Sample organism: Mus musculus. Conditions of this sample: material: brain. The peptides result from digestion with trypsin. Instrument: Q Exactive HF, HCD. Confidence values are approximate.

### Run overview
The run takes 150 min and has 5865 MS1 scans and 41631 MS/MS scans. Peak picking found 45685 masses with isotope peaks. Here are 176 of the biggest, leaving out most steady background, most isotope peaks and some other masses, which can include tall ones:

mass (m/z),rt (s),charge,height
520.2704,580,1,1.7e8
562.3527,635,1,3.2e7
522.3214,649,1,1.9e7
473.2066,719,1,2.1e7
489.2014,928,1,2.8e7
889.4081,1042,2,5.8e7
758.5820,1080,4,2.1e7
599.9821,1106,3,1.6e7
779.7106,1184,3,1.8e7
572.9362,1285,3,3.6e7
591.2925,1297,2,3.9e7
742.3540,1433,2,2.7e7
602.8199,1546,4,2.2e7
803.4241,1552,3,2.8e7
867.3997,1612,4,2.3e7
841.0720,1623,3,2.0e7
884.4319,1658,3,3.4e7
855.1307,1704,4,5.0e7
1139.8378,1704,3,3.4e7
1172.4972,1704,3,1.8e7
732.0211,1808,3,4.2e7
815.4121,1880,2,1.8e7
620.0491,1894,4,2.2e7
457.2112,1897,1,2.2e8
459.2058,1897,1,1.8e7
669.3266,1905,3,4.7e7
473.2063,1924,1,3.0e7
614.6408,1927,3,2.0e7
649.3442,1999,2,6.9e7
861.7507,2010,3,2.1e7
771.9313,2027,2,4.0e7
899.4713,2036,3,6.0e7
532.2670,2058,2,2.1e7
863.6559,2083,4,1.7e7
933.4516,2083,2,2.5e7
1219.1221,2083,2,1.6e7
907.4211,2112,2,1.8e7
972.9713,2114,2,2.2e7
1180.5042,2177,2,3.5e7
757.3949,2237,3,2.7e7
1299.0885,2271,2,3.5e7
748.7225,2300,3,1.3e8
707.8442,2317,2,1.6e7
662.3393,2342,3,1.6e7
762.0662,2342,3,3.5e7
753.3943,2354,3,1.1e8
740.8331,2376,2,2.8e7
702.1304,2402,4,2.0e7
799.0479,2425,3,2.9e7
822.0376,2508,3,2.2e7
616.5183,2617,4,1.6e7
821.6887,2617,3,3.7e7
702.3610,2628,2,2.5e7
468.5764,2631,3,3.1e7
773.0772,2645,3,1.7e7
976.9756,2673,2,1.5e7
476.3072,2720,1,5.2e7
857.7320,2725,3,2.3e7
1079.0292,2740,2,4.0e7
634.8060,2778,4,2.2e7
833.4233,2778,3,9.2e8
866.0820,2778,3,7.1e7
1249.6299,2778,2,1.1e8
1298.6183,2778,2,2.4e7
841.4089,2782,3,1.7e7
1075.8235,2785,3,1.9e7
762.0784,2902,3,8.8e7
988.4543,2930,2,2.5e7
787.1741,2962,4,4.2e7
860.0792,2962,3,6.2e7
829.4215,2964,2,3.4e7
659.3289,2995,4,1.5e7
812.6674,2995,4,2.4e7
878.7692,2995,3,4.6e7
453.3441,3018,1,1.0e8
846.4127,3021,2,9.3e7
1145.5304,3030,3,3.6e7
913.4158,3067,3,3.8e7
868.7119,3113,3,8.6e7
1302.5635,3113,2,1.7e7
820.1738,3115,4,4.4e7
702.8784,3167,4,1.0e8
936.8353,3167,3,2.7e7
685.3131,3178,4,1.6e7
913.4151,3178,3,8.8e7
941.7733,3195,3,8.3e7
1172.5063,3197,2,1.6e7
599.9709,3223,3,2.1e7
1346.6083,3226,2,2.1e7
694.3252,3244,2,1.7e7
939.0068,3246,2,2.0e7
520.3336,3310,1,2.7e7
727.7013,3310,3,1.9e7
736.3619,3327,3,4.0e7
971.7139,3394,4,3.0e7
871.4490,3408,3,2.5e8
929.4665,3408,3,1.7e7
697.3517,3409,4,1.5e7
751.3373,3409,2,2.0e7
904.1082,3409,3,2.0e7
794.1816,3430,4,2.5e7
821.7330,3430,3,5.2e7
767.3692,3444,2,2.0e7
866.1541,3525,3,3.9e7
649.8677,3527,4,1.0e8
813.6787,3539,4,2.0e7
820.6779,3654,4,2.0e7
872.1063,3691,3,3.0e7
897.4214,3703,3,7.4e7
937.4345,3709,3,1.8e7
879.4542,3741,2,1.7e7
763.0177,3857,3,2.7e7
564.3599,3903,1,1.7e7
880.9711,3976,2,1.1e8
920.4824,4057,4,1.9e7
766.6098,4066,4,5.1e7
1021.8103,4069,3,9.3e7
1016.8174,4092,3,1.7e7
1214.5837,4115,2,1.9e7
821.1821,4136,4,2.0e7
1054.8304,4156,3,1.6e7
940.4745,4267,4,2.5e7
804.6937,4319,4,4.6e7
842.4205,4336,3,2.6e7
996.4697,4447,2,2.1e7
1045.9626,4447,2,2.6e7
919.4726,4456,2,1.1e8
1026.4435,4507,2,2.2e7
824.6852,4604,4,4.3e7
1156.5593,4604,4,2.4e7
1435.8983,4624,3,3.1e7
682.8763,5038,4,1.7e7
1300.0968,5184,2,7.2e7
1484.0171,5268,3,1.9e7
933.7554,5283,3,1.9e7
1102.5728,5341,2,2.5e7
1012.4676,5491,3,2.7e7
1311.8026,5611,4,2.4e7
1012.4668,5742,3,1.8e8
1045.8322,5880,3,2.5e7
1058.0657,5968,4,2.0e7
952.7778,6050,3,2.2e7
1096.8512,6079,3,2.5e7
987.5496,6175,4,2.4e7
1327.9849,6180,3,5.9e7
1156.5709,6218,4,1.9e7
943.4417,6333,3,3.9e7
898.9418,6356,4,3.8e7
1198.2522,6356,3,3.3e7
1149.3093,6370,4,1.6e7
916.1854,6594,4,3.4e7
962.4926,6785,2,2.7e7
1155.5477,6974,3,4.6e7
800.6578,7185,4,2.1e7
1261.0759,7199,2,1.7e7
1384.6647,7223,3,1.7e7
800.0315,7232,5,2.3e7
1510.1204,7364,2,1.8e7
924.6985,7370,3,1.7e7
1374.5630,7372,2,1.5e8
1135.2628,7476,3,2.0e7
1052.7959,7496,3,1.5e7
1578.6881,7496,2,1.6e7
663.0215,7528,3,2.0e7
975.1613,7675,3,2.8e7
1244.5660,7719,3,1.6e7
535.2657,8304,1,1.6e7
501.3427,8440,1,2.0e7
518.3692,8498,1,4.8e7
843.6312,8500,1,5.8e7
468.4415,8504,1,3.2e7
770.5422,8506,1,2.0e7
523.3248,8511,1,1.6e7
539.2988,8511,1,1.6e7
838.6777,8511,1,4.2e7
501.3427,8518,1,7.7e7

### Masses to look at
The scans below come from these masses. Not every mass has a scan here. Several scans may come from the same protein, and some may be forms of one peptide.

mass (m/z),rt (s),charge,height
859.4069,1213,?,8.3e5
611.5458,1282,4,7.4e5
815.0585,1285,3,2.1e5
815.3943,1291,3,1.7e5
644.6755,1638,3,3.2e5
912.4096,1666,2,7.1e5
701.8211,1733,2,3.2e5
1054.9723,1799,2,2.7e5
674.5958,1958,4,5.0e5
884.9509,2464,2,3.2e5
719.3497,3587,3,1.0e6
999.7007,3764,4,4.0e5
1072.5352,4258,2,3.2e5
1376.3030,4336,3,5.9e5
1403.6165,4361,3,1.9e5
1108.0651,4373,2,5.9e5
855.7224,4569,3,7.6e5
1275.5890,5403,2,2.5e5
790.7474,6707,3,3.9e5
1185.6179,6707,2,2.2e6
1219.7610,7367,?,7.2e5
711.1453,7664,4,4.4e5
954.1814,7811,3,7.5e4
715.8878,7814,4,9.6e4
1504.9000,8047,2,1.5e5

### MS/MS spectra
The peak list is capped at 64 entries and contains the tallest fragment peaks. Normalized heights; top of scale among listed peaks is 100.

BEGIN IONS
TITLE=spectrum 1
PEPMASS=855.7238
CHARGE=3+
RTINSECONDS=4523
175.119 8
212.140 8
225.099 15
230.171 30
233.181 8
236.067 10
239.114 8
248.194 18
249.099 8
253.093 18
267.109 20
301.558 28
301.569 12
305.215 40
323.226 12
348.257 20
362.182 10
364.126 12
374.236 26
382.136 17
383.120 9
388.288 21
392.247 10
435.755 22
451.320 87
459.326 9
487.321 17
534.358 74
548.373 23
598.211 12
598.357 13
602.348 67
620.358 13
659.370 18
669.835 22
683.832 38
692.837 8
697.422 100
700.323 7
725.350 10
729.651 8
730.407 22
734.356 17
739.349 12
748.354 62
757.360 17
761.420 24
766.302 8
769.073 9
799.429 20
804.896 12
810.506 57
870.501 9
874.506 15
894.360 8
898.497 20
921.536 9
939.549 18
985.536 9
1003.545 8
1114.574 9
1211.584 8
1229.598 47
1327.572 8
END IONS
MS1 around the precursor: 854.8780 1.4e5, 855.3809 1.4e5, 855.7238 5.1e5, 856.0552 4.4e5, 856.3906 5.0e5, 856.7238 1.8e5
Candidate: (tmtpro)-S(ph)LDGAS(ph)VSEN(deam)HEIYM(ox)K(tmtpro) (probable, 90%)
From: Band 4.1-like protein 3 (Epb41l3, Q9WV92)
Annotation: 451.32 y(1), 598.36 y(2), 761.42 y(3), 874.51 y(4), 1003.55 y(5), 692.84 y(8)^2, 700.32 b(3), 534.36 y(2)-CH4SO, 697.42 y(3)-CH4SO, 810.51 y(4)-CH4SO, 939.55 y(5)-CH4SO, 985.54 y(5)-H2O, 683.83 y(8)-H2O^2, 487.32 b(2)-H3PO4, 602.35 b(3)-H3PO4, 659.37 b(4)-H3PO4, 730.41 b(5)-H3PO4, 1327.57 b(10)-H3PO4, 894.36 b(13)-NH3^2, 364.13 int. EN(deam)H-H2O, 382.14 int. EN(deam)H, 305.22 cleaved tag

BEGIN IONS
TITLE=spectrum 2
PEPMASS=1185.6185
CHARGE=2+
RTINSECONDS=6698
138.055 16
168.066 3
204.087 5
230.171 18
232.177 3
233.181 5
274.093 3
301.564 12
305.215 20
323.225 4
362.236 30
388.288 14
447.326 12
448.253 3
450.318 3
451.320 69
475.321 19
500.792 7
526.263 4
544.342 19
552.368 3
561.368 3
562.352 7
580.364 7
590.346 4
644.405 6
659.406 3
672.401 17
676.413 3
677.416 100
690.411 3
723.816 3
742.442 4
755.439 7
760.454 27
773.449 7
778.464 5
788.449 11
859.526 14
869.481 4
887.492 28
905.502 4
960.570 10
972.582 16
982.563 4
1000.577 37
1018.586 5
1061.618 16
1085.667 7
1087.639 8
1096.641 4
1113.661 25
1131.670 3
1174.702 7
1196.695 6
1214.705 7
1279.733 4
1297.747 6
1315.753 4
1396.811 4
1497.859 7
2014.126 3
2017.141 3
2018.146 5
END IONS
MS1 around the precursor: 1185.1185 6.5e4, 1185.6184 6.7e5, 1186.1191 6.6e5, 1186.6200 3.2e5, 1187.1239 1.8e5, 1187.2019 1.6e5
Candidate: (tmtpro)-GISQT(ph)NLITTVT(ph)PEK(tmtpro) (probable, 85%) or (tmtpro)-GIS(ph)QTNLITTVT(ph)PEK(tmtpro) (unlikely, 15%)
The doubt is over which residue is modified.
From: Band 4.1-like protein 3 (Epb41l3, Q9WV92)
Annotation, assuming the first: 451.32 y(1), 580.36 y(2), 677.42 y(3), 362.24 b(1), 475.32 b(2), 562.35 b(3), 690.41 b(4), 659.41 y(3)-H2O, 760.45 y(4)-H3PO4, 859.53 y(5)-H3PO4, 960.57 y(6)-H3PO4, 1061.62 y(7)-H3PO4, 1174.70 y(8)-H3PO4, 544.34 b(3)-H2O, 672.40 b(4)-H2O, 773.45 b(5)-H3PO4, 887.49 b(6)-H3PO4, 1000.58 b(7)-H3PO4, 1113.66 b(8)-H3PO4, 1214.71 b(9)-H3PO4, 1315.75 b(10)-H3PO4, 447.33 a(2), 305.22 cleaved tag

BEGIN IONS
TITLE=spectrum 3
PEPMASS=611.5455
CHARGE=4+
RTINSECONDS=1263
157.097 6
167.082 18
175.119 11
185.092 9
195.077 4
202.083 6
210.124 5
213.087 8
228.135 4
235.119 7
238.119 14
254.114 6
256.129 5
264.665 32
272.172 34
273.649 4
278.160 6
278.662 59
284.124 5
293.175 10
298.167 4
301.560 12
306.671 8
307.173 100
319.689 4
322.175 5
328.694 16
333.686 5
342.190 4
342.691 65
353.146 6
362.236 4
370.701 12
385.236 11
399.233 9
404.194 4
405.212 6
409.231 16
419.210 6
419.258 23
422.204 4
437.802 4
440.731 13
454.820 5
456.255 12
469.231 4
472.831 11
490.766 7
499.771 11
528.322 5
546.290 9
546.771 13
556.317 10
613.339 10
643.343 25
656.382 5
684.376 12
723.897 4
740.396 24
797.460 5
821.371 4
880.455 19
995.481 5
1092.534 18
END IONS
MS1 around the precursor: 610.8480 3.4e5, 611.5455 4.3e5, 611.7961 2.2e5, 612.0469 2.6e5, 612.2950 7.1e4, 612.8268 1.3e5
Candidate: (tmtpro)-GGHGAINSPSAPDAS(ph)PPHHPR (confident, 99%)
From: non-specific serine/threonine protein kinase (Lmtk3, A0A3B2WCD2)
Annotation: 175.12 y(1), 272.17 y(2), 409.23 y(3), 546.29 y(4), 273.65 y(4)^2, 643.34 y(5), 322.18 y(5)^2, 740.40 y(6), 370.70 y(6)^2, 362.24 b(1), 419.26 b(2), 556.32 b(3), 278.66 b(3)^2, 613.34 b(4), 307.17 b(4)^2, 684.38 b(5), 342.69 b(5)^2, 797.46 b(6), 399.23 b(6)^2, 456.26 b(7)^2, 499.77 b(8)^2, 405.21 y(7)-H3PO4^2, 880.46 y(8)-H3PO4, 440.73 y(8)-H3PO4^2, 995.48 y(9)-H3PO4, 1092.53 y(10)-H3PO4, 546.77 y(10)-H3PO4^2, 298.17 b(4)-H2O^2, 333.69 b(5)-H2O^2, 490.77 b(8)-H2O^2, 528.32 a(3), 656.38 a(5), 157.10 int. SP-CO, 167.08 int. SP-H2O, 185.09 int. SP, 202.08 int. NS, 213.09 int. PD, 228.14 int. IN, 235.12 int. PH, 238.12 int. PSA-H2O, 256.13 int. PSA, 284.12 int. APD, 469.23 int. PPHH

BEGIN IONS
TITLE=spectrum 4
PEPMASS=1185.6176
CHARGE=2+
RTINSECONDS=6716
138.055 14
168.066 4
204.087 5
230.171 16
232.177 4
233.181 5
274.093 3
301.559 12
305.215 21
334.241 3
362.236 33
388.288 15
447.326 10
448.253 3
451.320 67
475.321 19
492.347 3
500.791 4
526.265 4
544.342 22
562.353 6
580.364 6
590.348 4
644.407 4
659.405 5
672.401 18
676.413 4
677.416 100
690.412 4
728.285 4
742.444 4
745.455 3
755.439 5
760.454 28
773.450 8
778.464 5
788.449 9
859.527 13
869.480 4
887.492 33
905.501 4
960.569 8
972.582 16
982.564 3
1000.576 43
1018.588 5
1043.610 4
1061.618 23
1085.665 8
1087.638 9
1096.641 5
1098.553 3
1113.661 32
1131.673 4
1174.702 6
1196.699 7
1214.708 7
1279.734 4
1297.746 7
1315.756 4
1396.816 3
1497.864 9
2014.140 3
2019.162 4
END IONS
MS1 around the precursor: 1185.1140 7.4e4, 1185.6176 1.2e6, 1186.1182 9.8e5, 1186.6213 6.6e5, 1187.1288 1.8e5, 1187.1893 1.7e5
Same precursor as scan 2 and at about the same time. Shared peaks include scan 2's b(1), b(2), b(3), b(4), y(1), y(2) and y(3).
Candidate: (tmtpro)-GISQT(ph)NLITTVT(ph)PEK(tmtpro) (probable, 85%) or (tmtpro)-GIS(ph)QTNLITTVT(ph)PEK(tmtpro) (unlikely, 10%)
The doubt is over which residue is modified.
From: Band 4.1-like protein 3 (Epb41l3, Q9WV92)
Annotation, assuming the first: 451.32 y(1), 580.36 y(2), 677.42 y(3), 362.24 b(1), 475.32 b(2), 562.35 b(3), 690.41 b(4), 1098.55 b(7), 659.41 y(3)-H2O, 760.45 y(4)-H3PO4, 859.53 y(5)-H3PO4, 960.57 y(6)-H3PO4, 1061.62 y(7)-H3PO4, 1174.70 y(8)-H3PO4, 544.34 b(3)-H2O, 672.40 b(4)-H2O, 773.45 b(5)-H3PO4, 887.49 b(6)-H3PO4, 1000.58 b(7)-H3PO4, 1113.66 b(8)-H3PO4, 1214.71 b(9)-H3PO4, 1315.76 b(10)-H3PO4, 334.24 a(1), 447.33 a(2), 305.22 cleaved tag

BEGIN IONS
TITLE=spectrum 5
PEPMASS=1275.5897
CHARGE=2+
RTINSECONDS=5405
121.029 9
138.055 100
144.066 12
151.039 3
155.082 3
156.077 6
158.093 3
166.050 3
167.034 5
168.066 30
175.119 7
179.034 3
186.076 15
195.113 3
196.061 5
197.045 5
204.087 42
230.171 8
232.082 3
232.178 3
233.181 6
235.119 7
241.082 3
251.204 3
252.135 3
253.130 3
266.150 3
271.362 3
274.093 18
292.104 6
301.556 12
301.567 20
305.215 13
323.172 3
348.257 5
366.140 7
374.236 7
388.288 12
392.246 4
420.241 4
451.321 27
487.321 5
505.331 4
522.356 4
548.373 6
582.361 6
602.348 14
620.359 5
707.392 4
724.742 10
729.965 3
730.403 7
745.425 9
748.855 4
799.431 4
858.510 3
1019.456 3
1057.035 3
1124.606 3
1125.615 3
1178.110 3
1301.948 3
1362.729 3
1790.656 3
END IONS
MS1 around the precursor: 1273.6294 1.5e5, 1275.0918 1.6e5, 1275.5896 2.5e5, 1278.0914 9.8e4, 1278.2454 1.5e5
Candidate: (tmtpro)-SLDGAS(ph)VS(ph)ENHEIYMK(tmtpro) via the M+2 peak (possible, 40%) or (tmtpro)-S(ph)LDGAS(ph)VSENHEIYMK(tmtpro) via the M+2 peak (unlikely, 35%) or (tmtpro)-S(ph)LDGASVS(ph)ENHEIYMK(tmtpro) via the M+2 peak (unlikely, 20%)
The doubt is over which residue is modified.
From: Band 4.1-like protein 3 (Epb41l3, Q9WV92)
Annotation, assuming the first: 451.32 y(1), 582.36 y(2), 745.43 y(3), 858.51 y(4), 1124.61 y(6), 392.25 b(1), 505.33 b(2), 620.36 b(3), 487.32 b(2)-H2O, 602.35 b(3)-H2O, 730.40 b(5)-H2O, 305.22 cleaved tag, 1125.62 y(6) 13C

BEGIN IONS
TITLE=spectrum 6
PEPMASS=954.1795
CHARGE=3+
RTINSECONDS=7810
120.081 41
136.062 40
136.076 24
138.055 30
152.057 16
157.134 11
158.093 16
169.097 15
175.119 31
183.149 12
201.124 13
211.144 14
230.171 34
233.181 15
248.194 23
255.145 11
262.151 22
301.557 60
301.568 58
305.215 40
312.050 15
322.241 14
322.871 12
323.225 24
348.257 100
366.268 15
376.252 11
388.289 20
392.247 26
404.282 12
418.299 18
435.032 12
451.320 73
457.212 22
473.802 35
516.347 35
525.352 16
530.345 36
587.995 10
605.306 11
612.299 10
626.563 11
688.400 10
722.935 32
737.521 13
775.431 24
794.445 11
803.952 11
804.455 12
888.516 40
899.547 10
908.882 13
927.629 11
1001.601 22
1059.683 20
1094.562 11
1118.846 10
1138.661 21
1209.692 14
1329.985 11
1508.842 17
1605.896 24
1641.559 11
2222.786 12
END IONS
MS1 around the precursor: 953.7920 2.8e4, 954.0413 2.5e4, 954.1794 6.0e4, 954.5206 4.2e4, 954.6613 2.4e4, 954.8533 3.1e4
Candidate: (tmtpro)-K(tmtpro)AS(ph)S(ph)LPPTTAHILSALLESR (probable, 90%)
From: Dual 3',5'-cyclic-AMP and -GMP phosphodiesterase 11A (Pde11a, P0C1Q2)
Annotation: 175.12 y(1), 262.15 y(2), 688.40 y(6), 775.43 y(7), 888.52 y(8), 1001.60 y(9), 1138.66 y(10), 1209.69 y(11), 1508.84 y(14), 1605.90 y(15), 737.52 b(1), 158.09 y(1)-NH3, 794.45 y(15)-H2O^2, 305.22 cleaved tag

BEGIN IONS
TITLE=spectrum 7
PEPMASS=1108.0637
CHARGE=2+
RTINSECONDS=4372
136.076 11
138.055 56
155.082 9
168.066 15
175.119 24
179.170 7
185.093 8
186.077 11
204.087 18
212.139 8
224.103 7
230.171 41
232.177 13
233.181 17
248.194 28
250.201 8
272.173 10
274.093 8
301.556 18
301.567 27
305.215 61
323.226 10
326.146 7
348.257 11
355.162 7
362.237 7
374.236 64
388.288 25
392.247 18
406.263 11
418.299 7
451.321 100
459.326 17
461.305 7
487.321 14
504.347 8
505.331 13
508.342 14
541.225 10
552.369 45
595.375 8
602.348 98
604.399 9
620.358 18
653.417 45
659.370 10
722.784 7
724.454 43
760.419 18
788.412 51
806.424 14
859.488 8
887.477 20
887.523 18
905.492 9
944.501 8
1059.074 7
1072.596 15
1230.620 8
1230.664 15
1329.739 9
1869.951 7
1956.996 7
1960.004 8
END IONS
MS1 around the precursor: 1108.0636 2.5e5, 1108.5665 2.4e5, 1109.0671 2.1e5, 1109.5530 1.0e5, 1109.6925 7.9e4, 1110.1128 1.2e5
Candidate: (tmtpro)-S(ph)LDGEVGTGQYATTK(tmtpro) (confident, 98%)
From: a variant or close relative of Band 4.1-like protein 3 (Epb41l3, Q9WV92)
Annotation: 451.32 y(1), 552.37 y(2), 653.42 y(3), 724.45 y(4), 887.52 y(5), 1072.60 y(7), 1230.66 y(9), 1329.74 y(10), 487.32 b(2)-H3PO4, 602.35 b(3)-H3PO4, 659.37 b(4)-H3PO4, 788.41 b(5)-H3PO4, 887.48 b(6)-H3PO4, 944.50 b(7)-H3PO4, 1230.62 b(10)-H3PO4, 1059.07 parent-H3PO4^2, 136.08 imm(Y), 305.22 cleaved tag

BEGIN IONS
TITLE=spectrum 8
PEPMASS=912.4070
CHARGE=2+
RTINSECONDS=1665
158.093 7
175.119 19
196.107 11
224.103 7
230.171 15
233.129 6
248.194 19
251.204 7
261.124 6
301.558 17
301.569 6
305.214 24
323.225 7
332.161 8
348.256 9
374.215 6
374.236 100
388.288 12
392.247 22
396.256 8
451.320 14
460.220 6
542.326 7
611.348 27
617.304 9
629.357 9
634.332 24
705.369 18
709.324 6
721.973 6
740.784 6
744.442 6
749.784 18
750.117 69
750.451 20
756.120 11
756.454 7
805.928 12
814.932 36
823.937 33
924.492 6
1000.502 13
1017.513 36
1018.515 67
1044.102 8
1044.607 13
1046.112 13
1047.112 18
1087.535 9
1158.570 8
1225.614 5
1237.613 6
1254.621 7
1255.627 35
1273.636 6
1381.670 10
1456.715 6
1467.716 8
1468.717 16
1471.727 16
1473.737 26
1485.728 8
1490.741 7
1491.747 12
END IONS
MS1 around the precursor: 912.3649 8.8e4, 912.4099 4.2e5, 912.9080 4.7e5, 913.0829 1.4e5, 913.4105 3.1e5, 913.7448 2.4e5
Candidate: (tmtpro)-S(ph)PAS(ph)PSQAPYAQR (confident, 98%)
From: Cytoplasmic polyadenylation element-binding protein 3 (Cpeb3, Q7TN99)
Annotation: 175.12 y(1), 374.22 y(3), 634.33 y(5), 705.37 y(6), 1017.51 y(9), 158.09 y(1)-NH3, 617.30 y(5)-NH3, 1254.62 y(12)-H3PO4, 542.33 b(3)-H3PO4, 709.32 b(4)-H3PO4, 305.21 cleaved tag

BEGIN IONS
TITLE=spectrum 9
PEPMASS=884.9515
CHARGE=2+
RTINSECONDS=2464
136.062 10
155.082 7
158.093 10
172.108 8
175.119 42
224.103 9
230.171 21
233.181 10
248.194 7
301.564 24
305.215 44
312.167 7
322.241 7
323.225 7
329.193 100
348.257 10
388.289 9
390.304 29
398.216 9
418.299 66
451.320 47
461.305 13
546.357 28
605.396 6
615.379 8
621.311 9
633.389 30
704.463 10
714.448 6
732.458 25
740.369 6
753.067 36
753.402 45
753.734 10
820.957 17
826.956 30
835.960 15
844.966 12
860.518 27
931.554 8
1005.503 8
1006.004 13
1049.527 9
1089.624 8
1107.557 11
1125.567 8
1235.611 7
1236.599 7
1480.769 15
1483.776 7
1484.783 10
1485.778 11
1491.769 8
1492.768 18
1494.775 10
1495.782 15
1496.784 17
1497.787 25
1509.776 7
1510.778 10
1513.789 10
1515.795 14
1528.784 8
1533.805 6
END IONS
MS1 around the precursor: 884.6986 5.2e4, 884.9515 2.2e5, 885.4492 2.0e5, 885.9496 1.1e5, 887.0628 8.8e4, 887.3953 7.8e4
Candidate: (tmtpro)-LQSVQATGPSS(ph)PGR (probable, 95%)
From: Mutated in colorectal cancers (Mcc, E9PWI3)
Annotation: 175.12 y(1), 329.19 y(3), 418.30 b(1), 546.36 b(2), 633.39 b(3), 732.46 b(4), 860.52 b(5), 931.55 b(6), 1089.62 b(8), 158.09 y(1)-NH3, 312.17 y(3)-NH3, 398.22 y(4)-H3PO4, 740.37 y(8)-H3PO4, 1125.57 y(12)-H3PO4, 615.38 b(3)-H2O, 714.45 b(4)-H2O, 390.30 a(1), 605.40 a(3), 704.46 a(4), 835.96 parent-H3PO4^2, 155.08 int. GP, 305.22 cleaved tag

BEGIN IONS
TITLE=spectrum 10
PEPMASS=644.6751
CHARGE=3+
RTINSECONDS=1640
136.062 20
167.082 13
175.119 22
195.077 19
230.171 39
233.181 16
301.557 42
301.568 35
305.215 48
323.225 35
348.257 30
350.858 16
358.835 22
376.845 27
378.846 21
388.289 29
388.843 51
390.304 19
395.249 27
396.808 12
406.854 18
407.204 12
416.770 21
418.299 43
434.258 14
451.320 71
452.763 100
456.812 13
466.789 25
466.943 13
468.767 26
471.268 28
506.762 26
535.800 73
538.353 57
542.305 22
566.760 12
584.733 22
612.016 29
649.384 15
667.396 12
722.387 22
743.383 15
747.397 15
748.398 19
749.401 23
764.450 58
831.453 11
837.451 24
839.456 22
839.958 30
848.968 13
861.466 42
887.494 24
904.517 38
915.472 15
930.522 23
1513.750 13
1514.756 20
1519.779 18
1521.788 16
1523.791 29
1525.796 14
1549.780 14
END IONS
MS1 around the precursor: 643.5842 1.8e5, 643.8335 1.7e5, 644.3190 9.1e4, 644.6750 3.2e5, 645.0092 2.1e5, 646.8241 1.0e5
Candidate: (tmtpro)-ISQRDPS(ph)PESK(tmtpro) (confident, 99%)
From: Polyhomeotic-like protein 3 (Phc3, Q8CHP6)
Annotation: 451.32 y(1), 538.35 y(2), 667.40 y(3), 764.45 y(4), 418.30 b(1), 395.25 b(4)^2, 904.52 b(5), 452.76 b(5)^2, 649.38 y(3)-H2O, 930.52 y(6)-H3PO4, 887.49 b(5)-NH3, 535.80 b(7)-H3PO4^2, 390.30 a(1), 612.02 parent-H3PO4^3, 305.22 cleaved tag

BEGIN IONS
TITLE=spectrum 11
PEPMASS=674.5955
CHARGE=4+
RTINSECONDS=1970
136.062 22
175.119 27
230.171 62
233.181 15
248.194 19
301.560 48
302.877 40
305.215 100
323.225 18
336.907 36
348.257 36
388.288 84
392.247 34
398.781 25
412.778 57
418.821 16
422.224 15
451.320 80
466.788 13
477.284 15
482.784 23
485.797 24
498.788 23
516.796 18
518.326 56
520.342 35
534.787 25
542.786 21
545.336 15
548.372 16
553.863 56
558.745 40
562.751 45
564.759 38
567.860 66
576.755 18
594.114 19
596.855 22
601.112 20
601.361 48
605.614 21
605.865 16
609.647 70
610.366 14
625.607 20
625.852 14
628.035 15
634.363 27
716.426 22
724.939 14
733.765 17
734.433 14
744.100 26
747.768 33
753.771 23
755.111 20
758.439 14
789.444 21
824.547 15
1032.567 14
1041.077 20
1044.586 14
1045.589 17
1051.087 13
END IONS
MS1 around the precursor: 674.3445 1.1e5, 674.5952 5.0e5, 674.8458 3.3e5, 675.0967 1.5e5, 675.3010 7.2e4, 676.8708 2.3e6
Candidate: (tmtpro)-SK(tmtpro)PNVPAES(ph)RS(ph)RS(ph)K(tmtpro) (possible, 50%)
From: Serine/arginine-rich splicing factor 4 (Srsf4, Q8VE97), if the peptide is right
Annotation: 451.32 y(1), 392.25 b(1), 824.55 b(2), 412.78 b(2)^2, 518.33 b(4)^2, 567.86 b(5)^2, 716.43 b(8)^2, 520.34 y(2)-H3PO4, 422.22 y(4)-H3PO4^2, 305.22 cleaved tag

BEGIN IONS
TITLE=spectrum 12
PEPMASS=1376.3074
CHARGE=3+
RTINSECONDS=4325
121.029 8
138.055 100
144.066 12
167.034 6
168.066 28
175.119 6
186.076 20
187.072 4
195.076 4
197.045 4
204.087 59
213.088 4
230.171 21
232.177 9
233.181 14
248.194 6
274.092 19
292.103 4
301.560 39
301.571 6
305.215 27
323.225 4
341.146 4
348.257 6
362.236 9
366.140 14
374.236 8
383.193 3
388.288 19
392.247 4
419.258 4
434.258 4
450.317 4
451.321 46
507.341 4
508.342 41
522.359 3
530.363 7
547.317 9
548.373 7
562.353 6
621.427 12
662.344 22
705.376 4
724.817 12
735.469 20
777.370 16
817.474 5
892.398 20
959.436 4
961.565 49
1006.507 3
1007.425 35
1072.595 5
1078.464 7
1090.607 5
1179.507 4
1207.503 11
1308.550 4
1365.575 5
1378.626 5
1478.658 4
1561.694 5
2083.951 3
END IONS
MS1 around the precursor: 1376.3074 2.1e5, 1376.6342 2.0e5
Candidate: (tmtpro)-GGQDDDDAETGLT(ph)EGEGEGEEEK(tmtpro)EPENLGK(tmtpro) (confident, 99%)
From: Synaptotagmin-2 (Syt2, P46097)
Annotation: 451.32 y(1), 508.34 y(2), 621.43 y(3), 735.47 y(4), 961.57 y(6), 1090.61 y(7), 362.24 b(1), 419.26 b(2), 547.32 b(3), 662.34 b(4), 777.37 b(5), 892.40 b(6), 1007.43 b(7), 1078.46 b(8), 1207.50 b(9), 1308.55 b(10), 1365.58 b(11), 1478.66 b(12), 1072.60 y(7)-H2O, 817.47 y(9)-H2O^2, 1561.69 b(13)-H3PO4, 1179.51 a(9), 341.15 int. PEN, 305.22 cleaved tag

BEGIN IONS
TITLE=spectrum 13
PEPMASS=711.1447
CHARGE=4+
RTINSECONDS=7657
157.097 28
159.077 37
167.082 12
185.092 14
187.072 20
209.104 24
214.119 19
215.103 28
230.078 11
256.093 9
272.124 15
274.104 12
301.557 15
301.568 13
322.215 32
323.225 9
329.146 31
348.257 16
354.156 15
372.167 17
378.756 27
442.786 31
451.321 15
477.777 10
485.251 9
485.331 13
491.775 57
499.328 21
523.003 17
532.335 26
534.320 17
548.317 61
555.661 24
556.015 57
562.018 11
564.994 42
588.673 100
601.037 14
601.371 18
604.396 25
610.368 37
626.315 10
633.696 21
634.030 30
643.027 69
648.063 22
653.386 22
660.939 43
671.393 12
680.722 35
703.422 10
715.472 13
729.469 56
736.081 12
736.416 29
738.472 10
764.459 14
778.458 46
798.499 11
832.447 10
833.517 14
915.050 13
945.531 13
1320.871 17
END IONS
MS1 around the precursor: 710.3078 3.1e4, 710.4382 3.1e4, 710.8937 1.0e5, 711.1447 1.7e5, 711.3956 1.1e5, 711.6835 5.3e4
Candidate: (tmtpro)-RLS(ph)LQLPILHHAYLPSIGGVDAS (probable, 90%)
From: Gamma-aminobutyric acid type B receptor subunit 2 (Gabbr2, Q80T41)
Annotation: 491.78 b(5)^2, 548.32 b(6)^2, 653.39 b(8)^2, 778.46 b(10)^2, 564.99 b(11)^3, 588.67 b(12)^3, 643.03 b(13)^3, 680.72 b(14)^3, 159.08 y(2)-H2O, 274.10 y(3)-H2O, 322.22 b(3)-H3PO4^2, 378.76 b(4)-H3PO4^2, 442.79 b(5)-H3PO4^2, 499.33 b(6)-H3PO4^2, 604.40 b(8)-H3PO4^2, 1320.87 b(9)-H3PO4, 660.94 b(9)-H3PO4^2, 729.47 b(10)-H3PO4^2, 833.52 b(12)-H3PO4^2, 915.05 b(13)-H3PO4^2, 157.10 int. GV, 167.08 int. PS-H2O, 185.09 int. PS, 187.07 int. DA, 209.10 int. HA, 214.12 int. GGV, 215.10 int. VD, 272.12 int. GVD, 329.15 int. GGVD, 372.17 int. HAY, 485.25 int. HAYL

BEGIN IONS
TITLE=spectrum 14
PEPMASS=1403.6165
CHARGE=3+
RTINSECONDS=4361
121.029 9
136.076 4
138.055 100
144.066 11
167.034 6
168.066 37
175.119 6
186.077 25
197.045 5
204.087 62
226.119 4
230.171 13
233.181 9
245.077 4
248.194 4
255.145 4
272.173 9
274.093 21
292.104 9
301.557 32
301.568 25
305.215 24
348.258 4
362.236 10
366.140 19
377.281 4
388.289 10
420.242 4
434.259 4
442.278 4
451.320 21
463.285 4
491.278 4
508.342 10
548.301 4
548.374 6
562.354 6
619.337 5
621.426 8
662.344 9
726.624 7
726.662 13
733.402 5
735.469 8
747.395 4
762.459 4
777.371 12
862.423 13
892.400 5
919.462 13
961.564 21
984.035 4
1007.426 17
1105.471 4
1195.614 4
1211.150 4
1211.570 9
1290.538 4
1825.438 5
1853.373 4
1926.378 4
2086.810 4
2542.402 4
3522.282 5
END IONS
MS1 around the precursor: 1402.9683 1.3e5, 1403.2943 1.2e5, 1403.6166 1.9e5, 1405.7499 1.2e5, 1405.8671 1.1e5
Candidate: (tmtpro)-GGQDDDDAET(ph)GLT(ph)EGEGEGEEEK(tmtpro)EPENLGK(tmtpro) via the M+2 peak (probable, 90%)
From: Synaptotagmin-2 (Syt2, P46097)
Annotation: 451.32 y(1), 508.34 y(2), 621.43 y(3), 735.47 y(4), 961.56 y(6), 984.04 y(12)^2, 362.24 b(1), 662.34 b(4), 777.37 b(5), 892.40 b(6), 1007.43 b(7), 1290.54 b(10)-H3PO4, 305.22 cleaved tag

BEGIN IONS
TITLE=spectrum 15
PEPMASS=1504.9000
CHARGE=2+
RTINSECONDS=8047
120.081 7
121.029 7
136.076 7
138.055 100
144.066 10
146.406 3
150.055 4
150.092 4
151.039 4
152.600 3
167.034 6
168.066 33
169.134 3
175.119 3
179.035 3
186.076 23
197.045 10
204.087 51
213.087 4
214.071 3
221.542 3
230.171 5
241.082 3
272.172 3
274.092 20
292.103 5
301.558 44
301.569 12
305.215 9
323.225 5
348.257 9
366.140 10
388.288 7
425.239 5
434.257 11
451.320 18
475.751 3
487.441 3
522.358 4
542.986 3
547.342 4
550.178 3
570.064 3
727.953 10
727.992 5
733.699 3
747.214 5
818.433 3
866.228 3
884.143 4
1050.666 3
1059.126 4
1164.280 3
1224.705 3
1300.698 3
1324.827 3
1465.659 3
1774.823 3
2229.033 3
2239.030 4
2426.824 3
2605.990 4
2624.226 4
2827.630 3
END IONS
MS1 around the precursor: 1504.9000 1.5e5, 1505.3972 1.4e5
Candidate: unknown

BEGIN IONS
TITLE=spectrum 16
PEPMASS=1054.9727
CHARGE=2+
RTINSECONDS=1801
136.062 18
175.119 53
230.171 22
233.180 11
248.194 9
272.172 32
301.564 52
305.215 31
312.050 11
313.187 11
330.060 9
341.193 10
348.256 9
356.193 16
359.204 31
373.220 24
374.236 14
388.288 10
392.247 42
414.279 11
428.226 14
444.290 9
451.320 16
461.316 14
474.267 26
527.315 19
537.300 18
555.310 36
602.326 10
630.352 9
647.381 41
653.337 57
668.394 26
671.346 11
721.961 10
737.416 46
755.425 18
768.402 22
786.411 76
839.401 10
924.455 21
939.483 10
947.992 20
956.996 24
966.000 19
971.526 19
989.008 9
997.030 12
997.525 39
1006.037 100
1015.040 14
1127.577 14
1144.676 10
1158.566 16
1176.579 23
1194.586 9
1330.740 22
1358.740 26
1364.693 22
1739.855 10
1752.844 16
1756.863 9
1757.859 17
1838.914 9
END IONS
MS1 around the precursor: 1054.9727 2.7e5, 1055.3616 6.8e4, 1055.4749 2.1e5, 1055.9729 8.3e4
Candidate: (tmtpro)-SYIS(ph)PHSS(ph)PSQTPTR (probable, 85%) or (tmtpro)-SYISPHS(ph)S(ph)PSQTPTR (unlikely, 5%) or (tmtpro)-SYIS(ph)PHS(ph)SPSQTPTR (unlikely, 5%)
The doubt is over which residue is modified.
From: Autophagy related 2B (Atg2b, A0A1Y7VNP1)
Annotation, assuming the first: 175.12 y(1), 373.22 y(3), 474.27 y(4), 602.33 y(5), 786.41 y(7), 392.25 b(1), 555.31 b(2), 668.39 b(3), 356.19 y(3)-NH3, 671.35 y(6)-H2O, 768.40 y(7)-H2O, 1176.58 y(11)-H3PO4, 537.30 b(2)-H2O, 737.42 b(4)-H3PO4, 971.53 b(6)-H3PO4, 527.32 a(2), 305.22 cleaved tag

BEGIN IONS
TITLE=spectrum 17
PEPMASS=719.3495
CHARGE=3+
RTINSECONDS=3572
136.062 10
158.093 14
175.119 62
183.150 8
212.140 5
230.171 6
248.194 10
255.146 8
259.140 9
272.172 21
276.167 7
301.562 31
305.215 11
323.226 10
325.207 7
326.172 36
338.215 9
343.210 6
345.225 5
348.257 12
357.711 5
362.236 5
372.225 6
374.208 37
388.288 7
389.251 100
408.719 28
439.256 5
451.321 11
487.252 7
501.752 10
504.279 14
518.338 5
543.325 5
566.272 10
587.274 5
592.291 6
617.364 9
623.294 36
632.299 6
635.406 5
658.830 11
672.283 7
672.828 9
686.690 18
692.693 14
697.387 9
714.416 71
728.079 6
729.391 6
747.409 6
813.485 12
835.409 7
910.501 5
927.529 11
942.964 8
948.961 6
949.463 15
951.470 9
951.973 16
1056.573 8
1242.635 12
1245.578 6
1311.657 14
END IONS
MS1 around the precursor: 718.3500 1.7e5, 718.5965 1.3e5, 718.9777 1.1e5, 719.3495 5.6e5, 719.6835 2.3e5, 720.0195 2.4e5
Candidate: (tmtpro)-GRNDS(ph)GEENVPLDLTR (confident, 99%)
From: Rapamycin-insensitive companion of mTOR (Rictor, Q6QI06)
Annotation: 175.12 y(1), 276.17 y(2), 389.25 y(3), 504.28 y(4), 617.36 y(5), 714.42 y(6), 357.71 y(6)^2, 813.49 y(7), 927.53 y(8), 1056.57 y(9), 1242.64 y(11), 362.24 b(1), 518.34 b(2), 747.41 b(4), 374.21 b(4)^2, 672.28 b(9)^2, 158.09 y(1)-NH3, 259.14 y(2)-NH3, 372.23 y(3)-NH3, 487.25 y(4)-NH3, 697.39 y(6)-NH3, 910.50 y(8)-NH3, 1311.66 y(12)-H3PO4, 408.72 b(5)-H3PO4^2, 501.75 b(7)-H3PO4^2, 566.27 b(8)-H3PO4^2, 1245.58 b(9)-H3PO4, 623.29 b(9)-H3PO4^2, 672.83 b(10)-H3PO4^2, 835.41 b(13)-H3PO4^2, 686.69 parent-H3PO4^3, 326.17 int. PLD, 439.26 int. PLDL, 305.22 cleaved tag

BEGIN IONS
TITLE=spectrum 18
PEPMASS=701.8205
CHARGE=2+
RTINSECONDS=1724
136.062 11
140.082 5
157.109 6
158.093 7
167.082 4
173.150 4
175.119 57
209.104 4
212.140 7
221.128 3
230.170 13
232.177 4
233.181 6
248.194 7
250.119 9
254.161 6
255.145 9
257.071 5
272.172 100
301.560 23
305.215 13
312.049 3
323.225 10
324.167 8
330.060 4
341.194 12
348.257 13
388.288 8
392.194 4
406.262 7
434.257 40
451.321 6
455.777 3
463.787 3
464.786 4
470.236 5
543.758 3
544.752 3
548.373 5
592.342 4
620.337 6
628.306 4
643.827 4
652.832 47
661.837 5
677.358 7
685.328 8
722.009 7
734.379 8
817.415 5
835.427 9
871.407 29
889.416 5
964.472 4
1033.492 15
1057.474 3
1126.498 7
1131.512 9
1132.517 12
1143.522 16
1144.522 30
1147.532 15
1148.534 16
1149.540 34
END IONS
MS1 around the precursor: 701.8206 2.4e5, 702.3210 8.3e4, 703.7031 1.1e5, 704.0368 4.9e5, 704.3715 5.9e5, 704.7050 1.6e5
Candidate: (tmtpro)-EWGGTES(ph)PR (confident, 99%)
From: non-specific serine/threonine protein kinase (Lmtk3, A0A3B2WCD2)
Annotation: 175.12 y(1), 272.17 y(2), 434.26 b(1), 620.34 b(2), 677.36 b(3), 734.38 b(4), 835.43 b(5), 964.47 b(6), 157.11 y(1)-H2O, 158.09 y(1)-NH3, 254.16 y(2)-H2O, 255.15 y(2)-NH3, 341.19 y(3)-H3PO4, 470.24 y(4)-H3PO4, 628.31 y(6)-H3PO4, 685.33 y(7)-H3PO4, 871.41 y(8)-H3PO4, 817.42 b(5)-H2O, 1033.49 b(7)-H3PO4, 406.26 a(1), 592.34 a(2), 652.83 parent-H3PO4^2, 305.22 cleaved tag

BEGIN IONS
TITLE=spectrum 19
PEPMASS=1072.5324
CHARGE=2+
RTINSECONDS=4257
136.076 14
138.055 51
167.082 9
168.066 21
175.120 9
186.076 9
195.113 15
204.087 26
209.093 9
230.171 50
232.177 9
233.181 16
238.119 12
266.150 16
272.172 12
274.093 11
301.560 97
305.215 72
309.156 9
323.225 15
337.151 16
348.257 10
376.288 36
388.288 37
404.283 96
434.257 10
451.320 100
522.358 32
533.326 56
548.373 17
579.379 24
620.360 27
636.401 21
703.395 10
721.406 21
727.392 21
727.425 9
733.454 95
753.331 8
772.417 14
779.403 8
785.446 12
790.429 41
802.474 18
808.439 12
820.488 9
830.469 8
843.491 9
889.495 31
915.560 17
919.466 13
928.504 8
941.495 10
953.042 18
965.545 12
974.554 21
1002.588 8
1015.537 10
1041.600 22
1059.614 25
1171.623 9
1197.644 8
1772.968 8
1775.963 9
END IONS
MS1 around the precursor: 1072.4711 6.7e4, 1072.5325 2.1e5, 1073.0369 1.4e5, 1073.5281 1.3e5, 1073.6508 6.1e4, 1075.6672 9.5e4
Candidate: (tmtpro)-VESTS(ph)VGSIS(ph)PGGAK(tmtpro) (probable, 90%) or (tmtpro)-VESTS(ph)VGS(ph)ISPGGAK(tmtpro) (unlikely, 5%)
The doubt is over which residue is modified.
From: Band 4.1-like protein 3 (Epb41l3, Q9WV92)
Annotation, assuming the first: 451.32 y(1), 522.36 y(2), 579.38 y(3), 636.40 y(4), 733.45 y(5), 404.28 b(1), 533.33 b(2), 620.36 b(3), 721.41 b(4), 802.47 y(6)-H3PO4, 915.56 y(7)-H3PO4, 1002.59 y(8)-H3PO4, 1059.61 y(9)-H3PO4, 703.40 b(4)-H2O, 790.43 b(5)-H3PO4, 889.50 b(6)-H3PO4, 376.29 a(1), 305.22 cleaved tag

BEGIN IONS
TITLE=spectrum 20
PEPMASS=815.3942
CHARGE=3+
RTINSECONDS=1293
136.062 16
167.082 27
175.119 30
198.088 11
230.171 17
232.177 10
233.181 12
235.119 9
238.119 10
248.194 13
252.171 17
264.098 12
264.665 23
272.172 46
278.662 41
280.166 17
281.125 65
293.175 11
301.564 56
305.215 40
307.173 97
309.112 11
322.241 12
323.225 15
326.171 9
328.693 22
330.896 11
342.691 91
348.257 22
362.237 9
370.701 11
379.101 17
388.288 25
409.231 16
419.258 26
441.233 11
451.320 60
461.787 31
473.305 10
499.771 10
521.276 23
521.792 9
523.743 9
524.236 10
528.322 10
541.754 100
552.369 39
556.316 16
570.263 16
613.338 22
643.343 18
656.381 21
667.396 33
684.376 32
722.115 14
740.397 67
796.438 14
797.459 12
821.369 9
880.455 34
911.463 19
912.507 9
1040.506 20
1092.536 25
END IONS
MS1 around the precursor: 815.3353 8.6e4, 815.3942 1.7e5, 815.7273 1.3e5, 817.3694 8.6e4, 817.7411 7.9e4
Candidate: (tmtpro)-GGHGAINSPSAPDAS(ph)PPHHPR via the M+1 peak (confident, 99%)
From: non-specific serine/threonine protein kinase (Lmtk3, A0A3B2WCD2)
Annotation: 175.12 y(1), 272.17 y(2), 409.23 y(3), 643.34 y(5), 740.40 y(6), 370.70 y(6)^2, 362.24 b(1), 419.26 b(2), 556.32 b(3), 278.66 b(3)^2, 613.34 b(4), 307.17 b(4)^2, 684.38 b(5), 342.69 b(5)^2, 797.46 b(6), 499.77 b(8)^2, 880.46 y(8)-H3PO4, 1092.54 y(10)-H3PO4, 528.32 a(3), 656.38 a(5), 305.22 cleaved tag

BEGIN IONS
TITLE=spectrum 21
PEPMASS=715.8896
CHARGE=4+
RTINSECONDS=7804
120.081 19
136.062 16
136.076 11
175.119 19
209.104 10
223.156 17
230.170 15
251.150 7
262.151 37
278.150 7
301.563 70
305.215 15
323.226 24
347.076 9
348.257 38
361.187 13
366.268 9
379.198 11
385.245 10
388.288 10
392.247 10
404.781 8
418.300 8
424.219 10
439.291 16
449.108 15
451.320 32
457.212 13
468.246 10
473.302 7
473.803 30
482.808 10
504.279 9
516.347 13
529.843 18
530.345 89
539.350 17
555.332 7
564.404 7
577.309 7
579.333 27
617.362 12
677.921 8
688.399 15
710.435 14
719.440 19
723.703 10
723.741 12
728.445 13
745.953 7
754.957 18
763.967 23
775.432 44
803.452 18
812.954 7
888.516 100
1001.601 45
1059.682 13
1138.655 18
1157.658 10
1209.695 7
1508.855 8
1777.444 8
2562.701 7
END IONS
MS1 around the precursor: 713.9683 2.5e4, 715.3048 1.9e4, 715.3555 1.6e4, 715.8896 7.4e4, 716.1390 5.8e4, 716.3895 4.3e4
The same neutral mass as scan 6, in a different charge state and at about the same time. Recurring here: that scan's y(2), y(6), y(7), y(8), y(9), y(10), y(11) and y(14).
Candidate: (tmtpro)-K(tmtpro)AS(ph)S(ph)LPPTTAHILSALLESR (probable, 95%)
From: Dual 3',5'-cyclic-AMP and -GMP phosphodiesterase 11A (Pde11a, P0C1Q2)
Annotation: 175.12 y(1), 262.15 y(2), 504.28 y(4), 617.36 y(5), 688.40 y(6), 775.43 y(7), 888.52 y(8), 1001.60 y(9), 1138.66 y(10), 1209.70 y(11), 1508.86 y(14), 803.45 y(15)^2, 404.78 b(2)^2, 439.29 b(3)-H3PO4^2, 1157.66 b(5)-H3PO4, 579.33 b(5)-H3PO4^2, 812.95 b(10)-H3PO4^2, 385.25 int. ILSA, 468.25 int. PPTTA, 305.22 cleaved tag

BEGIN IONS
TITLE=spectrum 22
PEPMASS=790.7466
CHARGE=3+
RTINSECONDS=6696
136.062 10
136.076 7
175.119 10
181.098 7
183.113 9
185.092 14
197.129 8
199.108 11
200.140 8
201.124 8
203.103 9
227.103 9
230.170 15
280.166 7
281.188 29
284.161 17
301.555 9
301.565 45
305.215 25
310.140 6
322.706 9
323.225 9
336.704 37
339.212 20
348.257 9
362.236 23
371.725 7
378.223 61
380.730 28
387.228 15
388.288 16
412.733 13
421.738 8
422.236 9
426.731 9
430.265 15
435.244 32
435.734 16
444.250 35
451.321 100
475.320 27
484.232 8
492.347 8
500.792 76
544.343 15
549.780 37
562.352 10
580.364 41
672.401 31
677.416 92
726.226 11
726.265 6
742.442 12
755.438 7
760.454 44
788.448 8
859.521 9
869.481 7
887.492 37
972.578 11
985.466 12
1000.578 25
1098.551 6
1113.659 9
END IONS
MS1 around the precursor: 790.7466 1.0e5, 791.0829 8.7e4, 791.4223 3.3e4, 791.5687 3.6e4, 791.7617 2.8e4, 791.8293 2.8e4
Same neutral mass as scan 4, at another charge and at about the same time. A modification may sit on another residue here, which would move the fragments between the two sites. The peaks in common include that scan's b(1), b(2), b(7), y(1), y(2) and y(3).
Candidate: (tmtpro)-GIS(ph)QTNLITTVT(ph)PEK(tmtpro) (probable, 90%) or (tmtpro)-GISQT(ph)NLITTVT(ph)PEK(tmtpro) (unlikely, 10%)
The doubt is over which residue is modified.
From: Band 4.1-like protein 3 (Epb41l3, Q9WV92)
Annotation, assuming the first: 451.32 y(1), 580.36 y(2), 677.42 y(3), 339.21 y(3)^2, 362.24 b(1), 475.32 b(2), 985.47 b(6), 1098.55 b(7), 562.35 y(2)-H2O, 760.45 y(4)-H3PO4, 380.73 y(4)-H3PO4^2, 859.52 y(5)-H3PO4, 430.27 y(5)-H3PO4^2, 544.34 b(3)-H3PO4, 672.40 b(4)-H3PO4, 887.49 b(6)-H3PO4, 1000.58 b(7)-H3PO4, 1113.66 b(8)-H3PO4, 183.11 int. TV-H2O, 185.09 int. TT-H2O, 199.11 int. PE-CO, 201.12 int. TV, 203.10 int. TT, 227.10 int. PE, 305.22 cleaved tag

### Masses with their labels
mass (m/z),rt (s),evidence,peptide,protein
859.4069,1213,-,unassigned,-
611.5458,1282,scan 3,(tmtpro)-GGHGAINSPSAPDAS(ph)PPHHPR,Lmtk3
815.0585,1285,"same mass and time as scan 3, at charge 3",(tmtpro)-GGHGAINSPSAPDAS(ph)PPHHPR,Lmtk3
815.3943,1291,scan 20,(tmtpro)-GGHGAINSPSAPDAS(ph)PPHHPR via the M+1 peak,Lmtk3
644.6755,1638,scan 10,(tmtpro)-ISQRDPS(ph)PESK(tmtpro),Phc3
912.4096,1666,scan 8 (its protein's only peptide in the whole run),(tmtpro)-S(ph)PAS(ph)PSQAPYAQR,Cpeb3 (rests on one peptide)
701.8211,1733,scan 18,(tmtpro)-EWGGTES(ph)PR,Lmtk3
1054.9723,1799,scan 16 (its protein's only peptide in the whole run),(tmtpro)-SYIS(ph)PHSS(ph)PSQTPTR (site uncertain),Atg2b (rests on one peptide)
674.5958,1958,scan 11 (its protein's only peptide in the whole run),(tmtpro)-SK(tmtpro)PNVPAES(ph)RS(ph)RS(ph)K(tmtpro) (uncertain),"Srsf4, if the peptide is right (rests on one peptide)"
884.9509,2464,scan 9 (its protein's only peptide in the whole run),(tmtpro)-LQSVQATGPSS(ph)PGR,Mcc (rests on one peptide)
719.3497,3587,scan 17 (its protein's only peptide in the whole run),(tmtpro)-GRNDS(ph)GEENVPLDLTR,Rictor (rests on one peptide)
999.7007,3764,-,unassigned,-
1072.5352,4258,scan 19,(tmtpro)-VESTS(ph)VGSIS(ph)PGGAK(tmtpro) (site uncertain),Epb41l3
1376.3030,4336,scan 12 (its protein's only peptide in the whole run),(tmtpro)-GGQDDDDAETGLT(ph)EGEGEGEEEK(tmtpro)EPENLGK(tmtpro),Syt2 (rests on one peptide)
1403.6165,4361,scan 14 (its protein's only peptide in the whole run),(tmtpro)-GGQDDDDAET(ph)GLT(ph)EGEGEGEEEK(tmtpro)EPENLGK(tmtpro) via the M+2 peak,Syt2 (rests on one peptide)
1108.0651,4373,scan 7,(tmtpro)-S(ph)LDGEVGTGQYATTK(tmtpro),a variant or close relative of Epb41l3
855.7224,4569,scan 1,(tmtpro)-S(ph)LDGAS(ph)VSEN(deam)HEIYM(ox)K(tmtpro),Epb41l3
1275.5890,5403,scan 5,(tmtpro)-SLDGAS(ph)VS(ph)ENHEIYMK(tmtpro) via the M+2 peak (site uncertain),Epb41l3
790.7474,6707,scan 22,(tmtpro)-GIS(ph)QTNLITTVT(ph)PEK(tmtpro) (site uncertain),Epb41l3
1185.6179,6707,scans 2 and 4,(tmtpro)-GISQT(ph)NLITTVT(ph)PEK(tmtpro) (site uncertain),Epb41l3
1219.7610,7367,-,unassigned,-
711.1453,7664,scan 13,(tmtpro)-RLS(ph)LQLPILHHAYLPSIGGVDAS,Gabbr2
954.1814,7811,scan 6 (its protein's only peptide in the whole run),(tmtpro)-K(tmtpro)AS(ph)S(ph)LPPTTAHILSALLESR,Pde11a (rests on one peptide)
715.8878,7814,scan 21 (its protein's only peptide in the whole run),(tmtpro)-K(tmtpro)AS(ph)S(ph)LPPTTAHILSALLESR,Pde11a (rests on one peptide)
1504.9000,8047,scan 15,unassigned,-

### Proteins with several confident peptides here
- Scans 1, 2, 4, 5, 7, 19 and 22: 4 peptides of Band 4.1-like protein 3 (Epb41l3, Q9WV92) or of its close relatives.
- Scans 3, 18 and 20: 2 peptides of non-specific serine/threonine protein kinase (Lmtk3, A0A3B2WCD2). These scans cover residues 1013-1021 and 1287-1307 of its 1446 residues.